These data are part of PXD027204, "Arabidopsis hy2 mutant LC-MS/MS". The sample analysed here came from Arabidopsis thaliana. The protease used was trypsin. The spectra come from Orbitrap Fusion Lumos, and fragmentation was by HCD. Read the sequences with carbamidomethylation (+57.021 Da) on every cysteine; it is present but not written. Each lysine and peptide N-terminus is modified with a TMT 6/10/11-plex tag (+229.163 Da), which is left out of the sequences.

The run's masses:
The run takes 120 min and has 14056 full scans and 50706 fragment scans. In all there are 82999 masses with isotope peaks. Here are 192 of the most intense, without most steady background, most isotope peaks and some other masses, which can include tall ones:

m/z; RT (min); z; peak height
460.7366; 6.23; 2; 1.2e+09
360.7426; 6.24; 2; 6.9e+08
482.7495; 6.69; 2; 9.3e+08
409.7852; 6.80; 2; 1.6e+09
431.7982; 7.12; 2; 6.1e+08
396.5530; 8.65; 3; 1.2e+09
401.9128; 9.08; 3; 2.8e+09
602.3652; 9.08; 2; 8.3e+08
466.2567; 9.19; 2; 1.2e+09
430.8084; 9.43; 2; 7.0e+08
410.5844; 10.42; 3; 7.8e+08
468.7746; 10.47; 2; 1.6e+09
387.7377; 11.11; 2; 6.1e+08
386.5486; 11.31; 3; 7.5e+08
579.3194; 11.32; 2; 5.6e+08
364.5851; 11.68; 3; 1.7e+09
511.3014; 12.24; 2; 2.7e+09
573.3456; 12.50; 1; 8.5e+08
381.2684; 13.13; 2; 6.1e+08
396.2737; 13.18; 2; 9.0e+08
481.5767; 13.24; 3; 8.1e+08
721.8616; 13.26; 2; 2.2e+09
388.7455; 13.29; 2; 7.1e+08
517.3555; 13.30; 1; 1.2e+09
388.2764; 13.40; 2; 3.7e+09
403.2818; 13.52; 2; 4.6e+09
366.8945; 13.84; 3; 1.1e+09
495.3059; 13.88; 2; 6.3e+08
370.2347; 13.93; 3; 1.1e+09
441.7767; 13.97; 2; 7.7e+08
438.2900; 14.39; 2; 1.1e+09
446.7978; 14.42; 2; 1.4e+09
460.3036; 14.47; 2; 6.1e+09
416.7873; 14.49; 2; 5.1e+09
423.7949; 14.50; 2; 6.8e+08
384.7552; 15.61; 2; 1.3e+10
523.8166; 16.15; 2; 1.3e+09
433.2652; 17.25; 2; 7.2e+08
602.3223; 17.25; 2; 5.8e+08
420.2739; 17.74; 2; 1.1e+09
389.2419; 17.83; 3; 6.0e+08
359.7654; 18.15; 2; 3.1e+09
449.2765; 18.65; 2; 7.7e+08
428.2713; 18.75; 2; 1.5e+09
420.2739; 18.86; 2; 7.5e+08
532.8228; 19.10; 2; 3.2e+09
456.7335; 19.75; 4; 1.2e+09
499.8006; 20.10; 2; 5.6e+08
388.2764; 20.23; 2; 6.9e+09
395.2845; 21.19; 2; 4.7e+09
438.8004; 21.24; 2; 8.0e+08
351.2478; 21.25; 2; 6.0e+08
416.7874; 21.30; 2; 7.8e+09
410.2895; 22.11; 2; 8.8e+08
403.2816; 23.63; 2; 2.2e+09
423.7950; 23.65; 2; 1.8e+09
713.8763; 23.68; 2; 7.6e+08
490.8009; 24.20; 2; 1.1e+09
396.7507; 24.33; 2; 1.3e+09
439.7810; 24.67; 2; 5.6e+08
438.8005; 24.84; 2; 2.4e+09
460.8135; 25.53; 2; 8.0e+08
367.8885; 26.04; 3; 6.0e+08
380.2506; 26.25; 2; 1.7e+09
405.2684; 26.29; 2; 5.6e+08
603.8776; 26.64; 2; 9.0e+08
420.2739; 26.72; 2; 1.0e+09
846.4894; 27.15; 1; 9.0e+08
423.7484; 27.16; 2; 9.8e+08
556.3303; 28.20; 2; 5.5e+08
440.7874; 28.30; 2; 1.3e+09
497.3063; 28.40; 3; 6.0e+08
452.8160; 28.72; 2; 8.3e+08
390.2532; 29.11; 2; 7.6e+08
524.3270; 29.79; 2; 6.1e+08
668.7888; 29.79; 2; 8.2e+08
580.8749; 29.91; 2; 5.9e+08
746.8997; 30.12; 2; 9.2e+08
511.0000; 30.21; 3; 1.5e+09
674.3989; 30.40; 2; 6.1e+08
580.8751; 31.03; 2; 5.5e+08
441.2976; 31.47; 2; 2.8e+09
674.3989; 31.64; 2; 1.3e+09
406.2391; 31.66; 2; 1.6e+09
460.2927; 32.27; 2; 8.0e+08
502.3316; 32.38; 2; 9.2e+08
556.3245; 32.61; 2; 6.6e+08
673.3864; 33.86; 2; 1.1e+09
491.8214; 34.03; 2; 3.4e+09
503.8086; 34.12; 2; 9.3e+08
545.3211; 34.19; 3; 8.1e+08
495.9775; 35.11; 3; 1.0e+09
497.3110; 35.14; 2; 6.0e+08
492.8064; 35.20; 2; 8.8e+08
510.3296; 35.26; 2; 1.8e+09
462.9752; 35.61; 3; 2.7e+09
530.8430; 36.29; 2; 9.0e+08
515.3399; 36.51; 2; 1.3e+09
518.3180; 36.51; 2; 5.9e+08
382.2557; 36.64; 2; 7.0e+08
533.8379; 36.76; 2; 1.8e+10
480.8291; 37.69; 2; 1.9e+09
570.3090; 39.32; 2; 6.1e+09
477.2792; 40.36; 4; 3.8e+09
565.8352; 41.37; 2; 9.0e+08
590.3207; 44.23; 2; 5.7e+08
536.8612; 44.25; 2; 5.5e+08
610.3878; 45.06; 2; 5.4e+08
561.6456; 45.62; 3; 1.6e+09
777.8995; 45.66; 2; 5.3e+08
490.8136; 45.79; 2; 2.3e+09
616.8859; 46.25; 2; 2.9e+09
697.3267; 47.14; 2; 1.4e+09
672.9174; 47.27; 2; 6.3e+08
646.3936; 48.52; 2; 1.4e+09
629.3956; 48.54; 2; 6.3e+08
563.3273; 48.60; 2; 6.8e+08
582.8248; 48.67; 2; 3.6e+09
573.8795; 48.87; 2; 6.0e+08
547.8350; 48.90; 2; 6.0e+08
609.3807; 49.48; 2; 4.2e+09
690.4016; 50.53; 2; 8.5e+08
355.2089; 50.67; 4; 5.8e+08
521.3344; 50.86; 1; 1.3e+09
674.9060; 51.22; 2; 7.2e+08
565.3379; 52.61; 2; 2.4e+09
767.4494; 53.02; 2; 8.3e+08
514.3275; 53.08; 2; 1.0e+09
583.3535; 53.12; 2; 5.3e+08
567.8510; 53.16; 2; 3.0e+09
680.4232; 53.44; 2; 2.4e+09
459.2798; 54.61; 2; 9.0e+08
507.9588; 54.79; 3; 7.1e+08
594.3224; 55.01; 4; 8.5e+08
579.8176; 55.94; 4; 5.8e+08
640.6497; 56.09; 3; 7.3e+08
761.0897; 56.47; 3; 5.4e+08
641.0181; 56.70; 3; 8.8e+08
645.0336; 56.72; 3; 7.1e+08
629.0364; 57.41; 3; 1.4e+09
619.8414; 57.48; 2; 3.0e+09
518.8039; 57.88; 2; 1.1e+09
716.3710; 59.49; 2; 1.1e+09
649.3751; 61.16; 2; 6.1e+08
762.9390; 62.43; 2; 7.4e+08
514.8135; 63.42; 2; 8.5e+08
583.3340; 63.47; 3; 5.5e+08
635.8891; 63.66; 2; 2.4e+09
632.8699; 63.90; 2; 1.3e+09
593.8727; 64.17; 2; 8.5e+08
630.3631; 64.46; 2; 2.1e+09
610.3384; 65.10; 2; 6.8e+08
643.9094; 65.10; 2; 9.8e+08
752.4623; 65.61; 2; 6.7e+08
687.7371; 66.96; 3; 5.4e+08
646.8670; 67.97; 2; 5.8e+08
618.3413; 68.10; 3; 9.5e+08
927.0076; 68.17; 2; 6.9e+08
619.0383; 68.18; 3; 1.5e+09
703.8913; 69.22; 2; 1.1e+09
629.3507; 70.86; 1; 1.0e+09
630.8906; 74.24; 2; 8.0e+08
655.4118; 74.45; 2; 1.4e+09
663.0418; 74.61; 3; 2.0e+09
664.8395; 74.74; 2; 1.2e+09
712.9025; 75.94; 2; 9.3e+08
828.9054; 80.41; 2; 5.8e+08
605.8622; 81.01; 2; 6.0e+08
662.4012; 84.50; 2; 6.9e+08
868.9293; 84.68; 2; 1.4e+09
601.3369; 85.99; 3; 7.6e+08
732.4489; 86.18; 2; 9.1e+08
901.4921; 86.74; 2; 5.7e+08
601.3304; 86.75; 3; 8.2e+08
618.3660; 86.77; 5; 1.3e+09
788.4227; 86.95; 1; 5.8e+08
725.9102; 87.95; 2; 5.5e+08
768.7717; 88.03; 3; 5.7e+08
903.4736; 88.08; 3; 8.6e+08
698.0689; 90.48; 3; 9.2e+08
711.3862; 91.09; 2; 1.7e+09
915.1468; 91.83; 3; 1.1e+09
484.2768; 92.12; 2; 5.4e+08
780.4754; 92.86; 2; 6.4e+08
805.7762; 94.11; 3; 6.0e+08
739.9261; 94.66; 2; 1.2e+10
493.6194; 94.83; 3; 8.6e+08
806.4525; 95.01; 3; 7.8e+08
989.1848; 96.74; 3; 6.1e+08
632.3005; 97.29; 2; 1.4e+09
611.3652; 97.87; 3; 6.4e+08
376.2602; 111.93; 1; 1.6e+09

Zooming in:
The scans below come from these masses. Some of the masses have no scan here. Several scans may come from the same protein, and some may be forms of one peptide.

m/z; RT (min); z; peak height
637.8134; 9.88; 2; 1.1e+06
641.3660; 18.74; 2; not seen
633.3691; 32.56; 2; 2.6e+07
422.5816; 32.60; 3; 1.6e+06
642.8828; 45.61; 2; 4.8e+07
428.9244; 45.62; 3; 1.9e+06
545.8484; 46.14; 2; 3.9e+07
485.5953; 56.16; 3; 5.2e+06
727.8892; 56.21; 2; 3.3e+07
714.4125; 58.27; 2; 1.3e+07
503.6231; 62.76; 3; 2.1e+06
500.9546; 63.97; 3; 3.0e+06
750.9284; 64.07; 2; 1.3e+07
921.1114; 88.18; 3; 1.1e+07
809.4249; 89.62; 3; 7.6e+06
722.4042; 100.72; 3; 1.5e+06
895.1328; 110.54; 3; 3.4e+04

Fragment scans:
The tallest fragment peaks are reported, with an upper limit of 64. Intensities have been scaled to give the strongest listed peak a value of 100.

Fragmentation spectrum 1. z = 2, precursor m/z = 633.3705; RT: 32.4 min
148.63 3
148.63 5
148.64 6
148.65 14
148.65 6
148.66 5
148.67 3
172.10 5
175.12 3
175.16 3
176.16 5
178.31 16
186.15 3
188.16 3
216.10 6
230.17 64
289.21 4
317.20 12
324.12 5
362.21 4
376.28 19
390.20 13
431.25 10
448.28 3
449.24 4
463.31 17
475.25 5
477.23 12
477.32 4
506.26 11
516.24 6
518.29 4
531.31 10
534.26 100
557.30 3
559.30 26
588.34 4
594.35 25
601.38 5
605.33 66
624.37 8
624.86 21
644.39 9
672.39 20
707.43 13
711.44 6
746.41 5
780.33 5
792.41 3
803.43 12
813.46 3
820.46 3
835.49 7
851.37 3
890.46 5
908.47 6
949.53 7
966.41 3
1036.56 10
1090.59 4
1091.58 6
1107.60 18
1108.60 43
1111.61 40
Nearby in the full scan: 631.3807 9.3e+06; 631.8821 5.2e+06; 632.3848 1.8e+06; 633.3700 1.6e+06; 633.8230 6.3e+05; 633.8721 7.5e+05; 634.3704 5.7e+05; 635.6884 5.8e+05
Peak identities:
- whole tag, 230.17
- b3, 559.30
- y3, 594.35
- p-NH3(2+), 624.86
- b4, 672.39
- y1, 376.28
- y2, 463.31
- y4, 707.43
- b5, 803.43
- b1, 317.20
- b2, 431.25
- a3, 531.31
- a4, 644.39
- p-H2O(2+), 624.37
- y6, 949.53
- y5, 835.49
- b6, 890.46
- a1, 289.21
Candidate sequences:
* SNQIMSK (almost certain, 99%)
Source protein: Putative transferase At1g60990, chloroplastic (At1g60990, Q681Y3)

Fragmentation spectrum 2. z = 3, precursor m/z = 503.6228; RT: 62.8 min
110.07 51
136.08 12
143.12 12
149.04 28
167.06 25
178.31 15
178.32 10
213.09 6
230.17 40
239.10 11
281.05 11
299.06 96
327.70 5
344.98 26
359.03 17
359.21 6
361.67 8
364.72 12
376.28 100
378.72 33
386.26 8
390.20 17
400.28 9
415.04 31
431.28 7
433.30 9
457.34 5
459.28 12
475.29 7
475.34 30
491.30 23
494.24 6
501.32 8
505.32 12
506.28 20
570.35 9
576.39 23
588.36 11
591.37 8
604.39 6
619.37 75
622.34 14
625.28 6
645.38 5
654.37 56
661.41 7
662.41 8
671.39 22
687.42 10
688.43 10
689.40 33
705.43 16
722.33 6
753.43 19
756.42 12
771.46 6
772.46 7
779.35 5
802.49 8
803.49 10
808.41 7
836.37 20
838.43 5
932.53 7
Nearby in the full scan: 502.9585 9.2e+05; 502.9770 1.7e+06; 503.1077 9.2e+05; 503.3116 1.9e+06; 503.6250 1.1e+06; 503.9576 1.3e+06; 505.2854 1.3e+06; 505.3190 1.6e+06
Peak identities:
- y1, 376.28
- b3, 619.37
- y3, 654.37
- Imm-H, 110.07
- whole tag, 230.17
- b4(2+), 378.72
- y2, 491.30
- b2, 506.28
- y4, 753.43
- Imm-Y, 136.08
- b4, 756.42
- a3, 591.37
- b1, 359.21
Candidate sequences:
* EFLHVYDK (almost certain, 99%)
Source protein: Small RNA degrading nuclease 1 (SDN1, A3KPE8)

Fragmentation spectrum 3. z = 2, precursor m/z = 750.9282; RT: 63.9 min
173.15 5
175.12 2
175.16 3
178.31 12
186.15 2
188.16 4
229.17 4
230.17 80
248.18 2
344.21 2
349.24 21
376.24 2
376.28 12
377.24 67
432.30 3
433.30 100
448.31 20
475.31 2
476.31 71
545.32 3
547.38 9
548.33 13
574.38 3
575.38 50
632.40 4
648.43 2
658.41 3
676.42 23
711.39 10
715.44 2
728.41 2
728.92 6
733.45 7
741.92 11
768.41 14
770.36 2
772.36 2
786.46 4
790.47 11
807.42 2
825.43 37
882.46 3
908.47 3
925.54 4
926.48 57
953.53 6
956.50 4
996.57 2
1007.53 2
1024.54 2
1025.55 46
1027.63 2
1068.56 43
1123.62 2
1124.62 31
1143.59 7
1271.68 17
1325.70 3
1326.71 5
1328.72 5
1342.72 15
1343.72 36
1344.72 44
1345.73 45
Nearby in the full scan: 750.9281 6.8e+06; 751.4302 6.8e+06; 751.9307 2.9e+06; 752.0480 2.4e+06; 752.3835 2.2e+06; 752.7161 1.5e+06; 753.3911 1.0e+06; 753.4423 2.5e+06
Peak identities:
- y2, 433.30
- whole tag, 230.17
- b2, 476.31
- b1, 377.24
- y7, 926.48
- b3, 575.38
- y8, 1025.55
- b8, 1068.56
- y6, 825.43
- y9, 1124.62
- b4, 676.42
- a1, 349.24
- a2, 448.31
- y5, 768.41
- y3, 548.33
- y1, 376.28
- b6, 790.47
- p-H2O(2+), 741.92
- y4, 711.39
- a3, 547.38
- b5, 733.45
- b7, 953.53
- a7, 925.54
- y7-H2O, 908.47
- b4-H2O, 658.41
- y8-H2O, 1007.53
- a4, 648.43
- y6-H2O, 807.42
- b5-H2O, 715.44
Candidate sequences:
* FVVTGGYDGK (almost certain, 99%)
Source protein: Expansin-like A1 (EXLA1, Q9LZT4)

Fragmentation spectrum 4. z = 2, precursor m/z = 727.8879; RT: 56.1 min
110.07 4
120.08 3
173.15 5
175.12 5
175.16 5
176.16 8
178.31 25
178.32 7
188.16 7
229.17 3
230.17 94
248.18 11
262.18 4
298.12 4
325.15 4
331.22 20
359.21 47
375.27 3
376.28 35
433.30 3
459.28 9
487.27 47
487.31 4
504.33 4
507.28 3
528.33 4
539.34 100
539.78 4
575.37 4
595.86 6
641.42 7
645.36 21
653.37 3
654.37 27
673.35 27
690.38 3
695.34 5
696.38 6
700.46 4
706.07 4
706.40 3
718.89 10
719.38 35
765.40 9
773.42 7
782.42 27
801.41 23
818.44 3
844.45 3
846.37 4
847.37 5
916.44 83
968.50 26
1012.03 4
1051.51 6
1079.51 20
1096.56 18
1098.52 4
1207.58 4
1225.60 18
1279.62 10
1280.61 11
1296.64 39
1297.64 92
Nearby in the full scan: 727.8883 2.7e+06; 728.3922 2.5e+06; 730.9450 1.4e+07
Peak identities:
- y2, 539.34
- whole tag, 230.17
- b5, 916.44
- b1, 359.21
- b2, 487.27
- p-NH3(2+), 719.38
- y1, 376.28
- b3, 673.35
- y3, 654.37
- y4, 782.42
- y5, 968.50
- b4, 801.41
- a3, 645.36
- a1, 331.22
- y6, 1096.56
- p-H2O(2+), 718.89
- y4-NH3, 765.40
- a2, 459.28
- a4, 773.42
- y6-H2O(2+), 539.78
Candidate sequences:
* EQWQDYK (almost certain, 99%)
Source protein: Putative serine protease-like protein (Q8RWB6)

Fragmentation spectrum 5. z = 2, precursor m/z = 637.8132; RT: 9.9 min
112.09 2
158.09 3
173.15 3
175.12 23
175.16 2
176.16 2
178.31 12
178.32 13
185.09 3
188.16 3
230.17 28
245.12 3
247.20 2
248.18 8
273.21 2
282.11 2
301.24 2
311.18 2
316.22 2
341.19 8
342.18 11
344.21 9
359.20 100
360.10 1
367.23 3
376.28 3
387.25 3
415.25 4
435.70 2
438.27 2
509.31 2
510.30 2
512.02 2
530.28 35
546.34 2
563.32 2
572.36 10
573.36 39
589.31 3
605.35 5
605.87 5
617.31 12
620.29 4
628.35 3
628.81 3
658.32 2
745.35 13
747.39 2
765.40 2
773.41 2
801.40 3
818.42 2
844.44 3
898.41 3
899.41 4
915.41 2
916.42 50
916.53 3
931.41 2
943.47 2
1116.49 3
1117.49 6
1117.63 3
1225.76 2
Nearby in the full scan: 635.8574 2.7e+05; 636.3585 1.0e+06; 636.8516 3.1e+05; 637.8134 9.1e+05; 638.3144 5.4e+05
Peak identities:
- y3, 359.20
- b7, 916.42
- b3, 530.28
- whole tag, 230.17
- y1, 175.12
- y7, 745.35
- b4, 617.31
- y3-NH3, 342.18
- b1, 344.21
- y3-H2O, 341.19
- b2, 415.25
- y2-NH3, 245.12
- y1-NH3, 158.09
- p-H2O(2+), 628.81
- b6, 801.40
- a2, 387.25
- b7-H2O, 898.41
- a4, 589.31
- int. SP, 185.09
- a1, 316.22
- a6, 773.41
- Imm-R-NH3, 112.09
- y9, 931.41
- y6, 658.32
Candidate sequences:
* NADSPSDPSR (almost certain, 99%)
Source protein: Small RNA degrading nuclease 1 (SDN1, A3KPE8)

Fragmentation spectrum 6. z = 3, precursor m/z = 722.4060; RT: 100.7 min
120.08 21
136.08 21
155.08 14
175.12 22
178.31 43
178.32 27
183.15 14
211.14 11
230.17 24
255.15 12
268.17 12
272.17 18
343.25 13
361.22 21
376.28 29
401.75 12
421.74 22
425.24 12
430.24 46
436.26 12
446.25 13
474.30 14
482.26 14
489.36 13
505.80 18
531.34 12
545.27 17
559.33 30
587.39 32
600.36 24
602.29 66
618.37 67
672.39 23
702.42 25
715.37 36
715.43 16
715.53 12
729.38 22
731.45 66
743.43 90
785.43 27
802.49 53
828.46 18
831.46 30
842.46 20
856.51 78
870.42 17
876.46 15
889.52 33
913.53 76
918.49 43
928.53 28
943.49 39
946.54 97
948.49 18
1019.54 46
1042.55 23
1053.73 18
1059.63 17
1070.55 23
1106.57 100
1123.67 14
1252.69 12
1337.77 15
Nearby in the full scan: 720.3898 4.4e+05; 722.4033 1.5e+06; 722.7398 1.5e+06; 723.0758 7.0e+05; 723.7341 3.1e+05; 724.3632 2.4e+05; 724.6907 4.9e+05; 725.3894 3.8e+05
Peak identities:
- y10, 1106.57
- b8, 946.54
- b4, 618.37
- b5, 731.45
- b6, 802.49
- y9, 1019.54
- y8, 918.49
- b7, 889.52
- y5, 587.39
- y7, 831.46
- b8-H2O, 928.53
- y6, 702.42
- whole tag, 230.17
- b4-H2O, 600.36
- y1, 175.12
- y3, 361.22
- b9, 1059.63
- y4, 474.30
- b1, 343.25
- b3, 531.34
Candidate sequences:
* LSTSIASGISTSEDLLSVR (highly likely, 90%)
Source protein: Calcium-transporting ATPase 1 (ACA1, Q37145)

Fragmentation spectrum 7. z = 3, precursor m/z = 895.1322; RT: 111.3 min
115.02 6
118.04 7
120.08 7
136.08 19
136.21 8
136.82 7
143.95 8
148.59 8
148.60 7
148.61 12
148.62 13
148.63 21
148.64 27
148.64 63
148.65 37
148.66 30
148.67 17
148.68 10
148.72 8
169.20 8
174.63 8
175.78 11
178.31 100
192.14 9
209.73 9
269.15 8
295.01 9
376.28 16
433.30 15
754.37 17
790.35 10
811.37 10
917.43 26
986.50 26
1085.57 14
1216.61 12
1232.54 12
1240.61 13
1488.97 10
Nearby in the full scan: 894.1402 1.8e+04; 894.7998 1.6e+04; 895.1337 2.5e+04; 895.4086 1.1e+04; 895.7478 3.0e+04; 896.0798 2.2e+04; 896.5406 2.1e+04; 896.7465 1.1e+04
Peak identities: no ion series assigned
Candidate sequences: unidentified

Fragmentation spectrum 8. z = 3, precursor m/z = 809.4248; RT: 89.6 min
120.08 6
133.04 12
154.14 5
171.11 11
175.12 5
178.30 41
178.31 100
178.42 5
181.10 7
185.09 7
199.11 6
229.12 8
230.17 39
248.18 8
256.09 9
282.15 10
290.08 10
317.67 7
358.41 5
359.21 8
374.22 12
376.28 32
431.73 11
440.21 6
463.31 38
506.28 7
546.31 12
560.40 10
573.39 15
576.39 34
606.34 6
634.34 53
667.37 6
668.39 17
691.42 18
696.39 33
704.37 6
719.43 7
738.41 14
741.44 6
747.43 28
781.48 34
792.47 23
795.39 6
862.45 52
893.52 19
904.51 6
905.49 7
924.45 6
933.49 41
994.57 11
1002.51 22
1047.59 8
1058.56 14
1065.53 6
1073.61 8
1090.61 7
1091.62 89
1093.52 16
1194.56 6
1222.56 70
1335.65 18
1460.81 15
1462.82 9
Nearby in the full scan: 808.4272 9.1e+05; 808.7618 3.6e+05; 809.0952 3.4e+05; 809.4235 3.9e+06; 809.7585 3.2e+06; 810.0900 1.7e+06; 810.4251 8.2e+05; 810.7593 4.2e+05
Peak identities:
- y8, 1091.62
- b8, 1222.56
- b3, 634.34
- b5, 862.45
- b6, 933.49
- whole tag, 230.17
- y2, 463.31
- y3, 576.39
- y1, 376.28
- b4, 747.43
- y5, 792.47
- y6, 893.52
- y4, 691.42
- b9, 1335.65
- b7, 1093.52
- y8(2+), 546.31
- Imm-C(cam), 133.04
- y7, 994.57
- int. PT-CO, 171.11
- int. CE, 290.08
- b1, 359.21
- int. ID, 229.12
- y8-H2O, 1073.61
- b2, 506.28
- a6, 905.49
- int. PT-H2O, 181.10
- a4, 719.43
- y10(2+), 667.37
- int. PT, 199.11
- a3, 606.34
- Imm-F, 120.08
- a7, 1065.53
Candidate sequences:
* EFQIDACEIPTTTDLSK (almost certain, 99%)
Source protein: Xyloglucan endotransglucosylase/hydrolase protein 9 (XTH9, Q8LDW9)

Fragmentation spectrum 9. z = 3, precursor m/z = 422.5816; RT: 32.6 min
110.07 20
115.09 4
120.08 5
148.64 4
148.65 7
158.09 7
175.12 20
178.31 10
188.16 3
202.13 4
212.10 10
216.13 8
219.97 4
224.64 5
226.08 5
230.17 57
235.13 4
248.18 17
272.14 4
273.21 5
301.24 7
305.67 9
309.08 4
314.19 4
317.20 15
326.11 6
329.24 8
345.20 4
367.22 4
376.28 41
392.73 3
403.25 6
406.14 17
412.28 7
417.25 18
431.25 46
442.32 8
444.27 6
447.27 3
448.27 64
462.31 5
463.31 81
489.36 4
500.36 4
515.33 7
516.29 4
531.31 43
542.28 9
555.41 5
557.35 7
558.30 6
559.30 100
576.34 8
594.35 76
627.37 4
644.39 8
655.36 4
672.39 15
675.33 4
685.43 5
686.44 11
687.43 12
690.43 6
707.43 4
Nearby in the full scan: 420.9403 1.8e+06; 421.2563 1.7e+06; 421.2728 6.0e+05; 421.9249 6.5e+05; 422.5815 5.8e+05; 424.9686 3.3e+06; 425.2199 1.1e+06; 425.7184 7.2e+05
The same neutral mass as scan 1, in a different charge state and at about the same time. The peaks in common include that scan's b1, b2, b3, b4, y1, y2, y3 and y4.
Peak identities:
- b3, 559.30
- y2, 463.31
- y3, 594.35
- whole tag, 230.17
- b2, 431.25
- a3, 531.31
- y1, 376.28
- b1, 317.20
- b4, 672.39
- b3-NH3, 542.28
- a4, 644.39
- y3-H2O, 576.34
- a2, 403.25
- b4-NH3, 655.36
- y4, 707.43
Candidate sequences:
* SNQIMSK (almost certain, 99%)
Source protein: Putative transferase At1g60990, chloroplastic (At1g60990, Q681Y3)

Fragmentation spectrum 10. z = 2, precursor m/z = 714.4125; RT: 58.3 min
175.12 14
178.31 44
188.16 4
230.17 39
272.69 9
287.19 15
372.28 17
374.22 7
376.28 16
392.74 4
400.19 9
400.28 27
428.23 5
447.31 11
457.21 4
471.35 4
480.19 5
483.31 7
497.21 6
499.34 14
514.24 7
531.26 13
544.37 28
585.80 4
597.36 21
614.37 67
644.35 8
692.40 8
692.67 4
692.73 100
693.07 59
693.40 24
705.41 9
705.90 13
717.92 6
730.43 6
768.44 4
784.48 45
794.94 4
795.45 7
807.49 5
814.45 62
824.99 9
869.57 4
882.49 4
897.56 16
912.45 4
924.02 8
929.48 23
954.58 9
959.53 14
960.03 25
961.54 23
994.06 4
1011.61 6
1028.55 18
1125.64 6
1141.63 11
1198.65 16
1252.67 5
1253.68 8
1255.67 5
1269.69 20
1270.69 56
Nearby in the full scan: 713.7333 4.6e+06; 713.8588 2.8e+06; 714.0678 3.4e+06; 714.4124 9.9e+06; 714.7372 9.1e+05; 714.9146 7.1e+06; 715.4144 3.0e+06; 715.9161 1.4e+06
Peak identities:
- b4, 614.37
- y8, 814.45
- b6, 784.48
- whole tag, 230.17
- b2, 400.28
- y9, 929.48
- y10, 1028.55
- a2, 372.28
- b7, 897.56
- b1, 287.19
- y1, 175.12
- b3, 499.34
- p-NH3(2+), 705.90
- y5, 531.26
- y11, 1141.63
- p-H2O(2+), 705.41
- b8, 954.58
- y3-NH3, 400.19
- y6, 644.35
- y5-NH3, 514.24
- b9, 1011.61
- b10, 1125.64
- y4-NH3, 457.21
- a7, 869.57
- y9-NH3, 912.45
- a3, 471.35
Candidate sequences:
* GLVDVAIGGNQR (almost certain, 99%)
Source protein: Putative serine protease-like protein (Q8RWB6)

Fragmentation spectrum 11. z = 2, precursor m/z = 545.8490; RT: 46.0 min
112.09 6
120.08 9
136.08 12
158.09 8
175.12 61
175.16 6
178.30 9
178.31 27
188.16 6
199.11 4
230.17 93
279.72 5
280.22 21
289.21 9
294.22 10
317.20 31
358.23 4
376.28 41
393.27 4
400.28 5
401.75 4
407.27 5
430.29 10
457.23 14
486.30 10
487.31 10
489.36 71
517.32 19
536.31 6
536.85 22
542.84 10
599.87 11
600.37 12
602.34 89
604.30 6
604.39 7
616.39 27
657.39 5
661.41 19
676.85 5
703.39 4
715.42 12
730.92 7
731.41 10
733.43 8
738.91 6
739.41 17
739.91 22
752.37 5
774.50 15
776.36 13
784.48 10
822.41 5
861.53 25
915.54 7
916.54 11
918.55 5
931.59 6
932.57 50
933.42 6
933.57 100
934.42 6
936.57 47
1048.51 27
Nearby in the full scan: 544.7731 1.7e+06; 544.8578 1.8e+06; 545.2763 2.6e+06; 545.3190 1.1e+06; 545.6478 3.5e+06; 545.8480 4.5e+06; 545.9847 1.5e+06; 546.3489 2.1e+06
Peak identities: no ion series assigned
Candidate sequences: no reliable match

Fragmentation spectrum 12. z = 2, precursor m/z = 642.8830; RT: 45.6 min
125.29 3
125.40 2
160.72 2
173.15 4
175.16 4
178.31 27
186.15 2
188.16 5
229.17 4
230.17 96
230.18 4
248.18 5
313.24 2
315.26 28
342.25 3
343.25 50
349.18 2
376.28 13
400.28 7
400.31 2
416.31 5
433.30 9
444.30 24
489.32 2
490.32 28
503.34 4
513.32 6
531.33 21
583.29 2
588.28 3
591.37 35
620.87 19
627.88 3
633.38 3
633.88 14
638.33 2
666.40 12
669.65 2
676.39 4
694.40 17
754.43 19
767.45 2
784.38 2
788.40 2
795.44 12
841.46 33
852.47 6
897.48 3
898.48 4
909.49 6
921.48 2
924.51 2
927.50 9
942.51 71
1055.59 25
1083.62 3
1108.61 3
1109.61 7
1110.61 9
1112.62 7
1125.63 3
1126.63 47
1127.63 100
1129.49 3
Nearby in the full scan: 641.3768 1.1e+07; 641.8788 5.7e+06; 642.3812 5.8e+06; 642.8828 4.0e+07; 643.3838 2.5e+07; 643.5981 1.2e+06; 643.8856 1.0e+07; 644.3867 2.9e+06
Peak identities:
- whole tag, 230.17
- y7, 942.51
- b1, 343.25
- y4, 591.37
- y6, 841.46
- y3, 490.32
- a1, 315.26
- b2, 444.30
- b3, 531.33
- y5, 754.43
- b4, 694.40
- p-H2O(2+), 633.88
- y1, 376.28
- b5, 795.44
- a4, 666.40
- y2, 433.30
- b7, 909.49
- b6, 852.47
- b3-H2O, 513.32
- a2, 416.31
- b4-H2O, 676.39
- a3, 503.34
- a5, 767.45
- y7-H2O, 924.51
Candidate sequences:
* LTSYTGGK (almost certain, 99%)
Source protein: Putative transferase At1g60990, chloroplastic (At1g60990, Q681Y3)

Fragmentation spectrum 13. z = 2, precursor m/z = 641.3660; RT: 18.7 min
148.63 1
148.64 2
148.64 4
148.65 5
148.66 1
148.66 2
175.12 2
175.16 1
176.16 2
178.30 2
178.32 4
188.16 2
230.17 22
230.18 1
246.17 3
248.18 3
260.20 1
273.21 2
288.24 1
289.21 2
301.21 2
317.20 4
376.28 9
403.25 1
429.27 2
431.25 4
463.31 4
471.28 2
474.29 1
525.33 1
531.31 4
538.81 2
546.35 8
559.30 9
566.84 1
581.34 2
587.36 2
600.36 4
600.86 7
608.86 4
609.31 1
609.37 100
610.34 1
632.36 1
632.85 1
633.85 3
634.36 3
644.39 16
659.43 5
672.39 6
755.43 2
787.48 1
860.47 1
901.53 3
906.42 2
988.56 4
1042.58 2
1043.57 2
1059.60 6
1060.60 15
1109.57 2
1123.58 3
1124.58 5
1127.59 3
Relative to scan 1, this peptide measures about 15.99 Da heavier. Shared peaks include that scan's b1, b2, b3, b4, y1 and y2. Moved by the same mass: that scan's y3 to 610.34.
Peak identities:
- p-CH4SO(2+), 609.37
- whole tag, 230.17
- a4, 644.39
- b3, 559.30
- y1, 376.28
- y3-CH4SO, 546.35
- b4, 672.39
- y4-CH4SO, 659.43
- a3, 531.31
- b2, 431.25
- y2, 463.31
- b1, 317.20
- y6-CH4SO, 901.53
- b5-CH4SO, 755.43
- a1, 289.21
- p-H2O(2+), 632.36
- y3, 610.34
- a2, 403.25
- y5-CH4SO, 787.48
- p-NH3(2+), 632.85
Candidate sequences:
* SNQIM[Oxidation]SK (highly likely, 90%)
Source protein: Putative transferase At1g60990, chloroplastic (At1g60990, Q681Y3)

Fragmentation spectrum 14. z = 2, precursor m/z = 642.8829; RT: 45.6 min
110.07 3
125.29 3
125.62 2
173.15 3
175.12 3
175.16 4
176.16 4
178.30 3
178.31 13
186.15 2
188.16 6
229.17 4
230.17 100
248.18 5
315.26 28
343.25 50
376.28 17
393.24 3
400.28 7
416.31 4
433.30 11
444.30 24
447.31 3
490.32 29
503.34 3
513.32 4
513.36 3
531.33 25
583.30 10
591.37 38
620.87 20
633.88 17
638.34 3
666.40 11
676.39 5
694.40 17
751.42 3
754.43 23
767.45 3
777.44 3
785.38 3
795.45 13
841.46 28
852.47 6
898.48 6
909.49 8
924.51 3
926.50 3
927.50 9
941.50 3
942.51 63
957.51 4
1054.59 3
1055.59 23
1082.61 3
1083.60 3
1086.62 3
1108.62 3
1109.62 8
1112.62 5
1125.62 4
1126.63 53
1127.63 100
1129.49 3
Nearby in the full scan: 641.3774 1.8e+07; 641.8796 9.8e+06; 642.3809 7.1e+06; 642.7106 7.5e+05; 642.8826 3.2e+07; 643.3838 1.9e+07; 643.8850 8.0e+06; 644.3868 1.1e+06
Same precursor as scan 12 and at about the same time. The peaks in common include scan 12's b7, y1, y2, y3, y4, y5, y6 and y7.
Peak identities:
- whole tag, 230.17
- y7, 942.51
- b1, 343.25
- y4, 591.37
- y3, 490.32
- y6, 841.46
- a1, 315.26
- b3, 531.33
- b2, 444.30
- y5, 754.43
- b4, 694.40
- y1, 376.28
- p-H2O(2+), 633.88
- b5, 795.45
- y2, 433.30
- a4, 666.40
- b7, 909.49
- b6, 852.47
- b4-H2O, 676.39
- a2, 416.31
- b3-H2O, 513.32
- a3, 503.34
- a5, 767.45
- b5-H2O, 777.44
- y7-H2O, 924.51
Candidate sequences:
* LTSYTGGK (almost certain, 99%)
Source protein: Putative transferase At1g60990, chloroplastic (At1g60990, Q681Y3)

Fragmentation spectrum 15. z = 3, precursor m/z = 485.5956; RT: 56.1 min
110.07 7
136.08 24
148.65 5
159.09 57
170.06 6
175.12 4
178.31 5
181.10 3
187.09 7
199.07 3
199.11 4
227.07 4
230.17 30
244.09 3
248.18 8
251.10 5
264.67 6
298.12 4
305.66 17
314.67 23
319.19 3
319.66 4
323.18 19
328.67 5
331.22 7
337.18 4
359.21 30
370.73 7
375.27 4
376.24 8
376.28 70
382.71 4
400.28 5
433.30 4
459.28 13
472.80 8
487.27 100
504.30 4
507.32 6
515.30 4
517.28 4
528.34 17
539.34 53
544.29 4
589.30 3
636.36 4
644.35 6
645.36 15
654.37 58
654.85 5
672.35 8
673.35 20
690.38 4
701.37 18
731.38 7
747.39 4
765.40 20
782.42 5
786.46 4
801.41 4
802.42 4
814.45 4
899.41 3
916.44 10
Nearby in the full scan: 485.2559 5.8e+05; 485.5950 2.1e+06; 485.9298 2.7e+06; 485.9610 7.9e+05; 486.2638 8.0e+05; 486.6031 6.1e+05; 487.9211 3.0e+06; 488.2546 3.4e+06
Same neutral mass as scan 4, in a different charge state and at about the same time. The peaks in common include that scan's b2, b3, b4, b5, y1, y2, y3 and y4.
Peak identities:
- b2, 487.27
- y1, 376.28
- y3, 654.37
- Imm-W, 159.09
- y2, 539.34
- whole tag, 230.17
- b1, 359.21
- Imm-Y, 136.08
- b3, 673.35
- y4-NH3, 765.40
- a3, 645.36
- a2, 459.28
- b5, 916.44
- a1, 331.22
- y4, 782.42
- y3-H2O, 636.36
- y4-H2O(2+), 382.71
- b4, 801.41
- int. QD, 244.09
- b5-NH3, 899.41
Candidate sequences:
* EQWQDYK (almost certain, 99%)
Source protein: Putative serine protease-like protein (Q8RWB6)

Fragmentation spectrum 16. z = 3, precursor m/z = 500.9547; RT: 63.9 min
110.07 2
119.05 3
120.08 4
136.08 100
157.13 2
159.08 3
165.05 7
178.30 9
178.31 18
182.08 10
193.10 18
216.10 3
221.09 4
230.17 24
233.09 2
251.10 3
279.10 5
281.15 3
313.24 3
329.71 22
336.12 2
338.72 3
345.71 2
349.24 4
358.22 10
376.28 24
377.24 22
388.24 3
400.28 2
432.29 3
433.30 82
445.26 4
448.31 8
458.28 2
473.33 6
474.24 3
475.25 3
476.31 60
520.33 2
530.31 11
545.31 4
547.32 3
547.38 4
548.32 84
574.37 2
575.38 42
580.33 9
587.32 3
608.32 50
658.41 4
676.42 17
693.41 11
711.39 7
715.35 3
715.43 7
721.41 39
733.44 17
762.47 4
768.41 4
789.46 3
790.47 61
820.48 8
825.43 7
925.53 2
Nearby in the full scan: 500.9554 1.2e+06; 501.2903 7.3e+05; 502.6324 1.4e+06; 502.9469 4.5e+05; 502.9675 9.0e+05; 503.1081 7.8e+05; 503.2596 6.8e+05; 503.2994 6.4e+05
The same neutral mass as scan 3, at another charge and at about the same time. Shared peaks include scan 3's b5, b6, y1, y2, y3, y4, y5 and y6.
Peak identities:
- Imm-Y, 136.08
- y3, 548.32
- y2, 433.30
- b6, 790.47
- b2, 476.31
- b3, 575.38
- y1, 376.28
- whole tag, 230.17
- b1, 377.24
- int. GY-CO, 193.10
- b4, 676.42
- b5, 733.44
- y3-H2O, 530.31
- a2, 448.31
- y4, 711.39
- y6, 825.43
- b5-H2O, 715.43
- int. YD, 279.10
- a3, 547.38
- int. GY, 221.09
- b4-H2O, 658.41
- a6, 762.47
- Imm-F, 120.08
- y5, 768.41
- a1, 349.24
- int. TG, 159.08
- int. YD-CO, 251.10
- int. TGG, 216.10
- int. GYD, 336.12
Candidate sequences:
* FVVTGGYDGK (almost certain, 99%)
Source protein: Expansin-like A1 (EXLA1, Q9LZT4)

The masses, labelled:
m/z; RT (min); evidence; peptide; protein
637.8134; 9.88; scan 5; NADSPSDPSR; SDN1
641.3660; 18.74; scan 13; SNQIM[Oxidation]SK; At1g60990
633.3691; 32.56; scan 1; SNQIMSK; At1g60990
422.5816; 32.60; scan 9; SNQIMSK; At1g60990
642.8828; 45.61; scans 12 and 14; LTSYTGGK; At1g60990
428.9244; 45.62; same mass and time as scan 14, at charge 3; LTSYTGGK; At1g60990
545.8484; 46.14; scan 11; not assigned; -
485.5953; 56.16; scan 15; EQWQDYK; Putative serine protease-like protein (Q8RWB6)
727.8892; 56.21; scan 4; EQWQDYK; Putative serine protease-like protein (Q8RWB6)
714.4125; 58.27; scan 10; GLVDVAIGGNQR; Putative serine protease-like protein (Q8RWB6)
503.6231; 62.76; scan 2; EFLHVYDK; SDN1
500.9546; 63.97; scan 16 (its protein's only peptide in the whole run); FVVTGGYDGK; EXLA1 (rests on one peptide)
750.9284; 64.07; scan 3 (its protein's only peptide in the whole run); FVVTGGYDGK; EXLA1 (rests on one peptide)
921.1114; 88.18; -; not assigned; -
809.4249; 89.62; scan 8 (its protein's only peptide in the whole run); EFQIDACEIPTTTDLSK; XTH9 (rests on one peptide)
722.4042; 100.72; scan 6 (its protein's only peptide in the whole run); LSTSIASGISTSEDLLSVR; ACA1 (rests on one peptide)
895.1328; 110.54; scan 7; not assigned; -

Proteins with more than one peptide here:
- Scans 1, 9, 12, 13 and 14: 2 peptides of Putative transferase At1g60990, chloroplastic (At1g60990, Q681Y3). These scans cover residues 221-227 and 375-382 of its 432 residues.
- Scans 2 and 5: 2 peptides of Small RNA degrading nuclease 1 (SDN1, A3KPE8). These scans cover residues 34-51 of its 409 residues.
- Scans 4, 10 and 15: 2 peptides of Putative serine protease-like protein (Q8RWB6). These scans cover residues 7-18 and 133-139 of its 434 residues.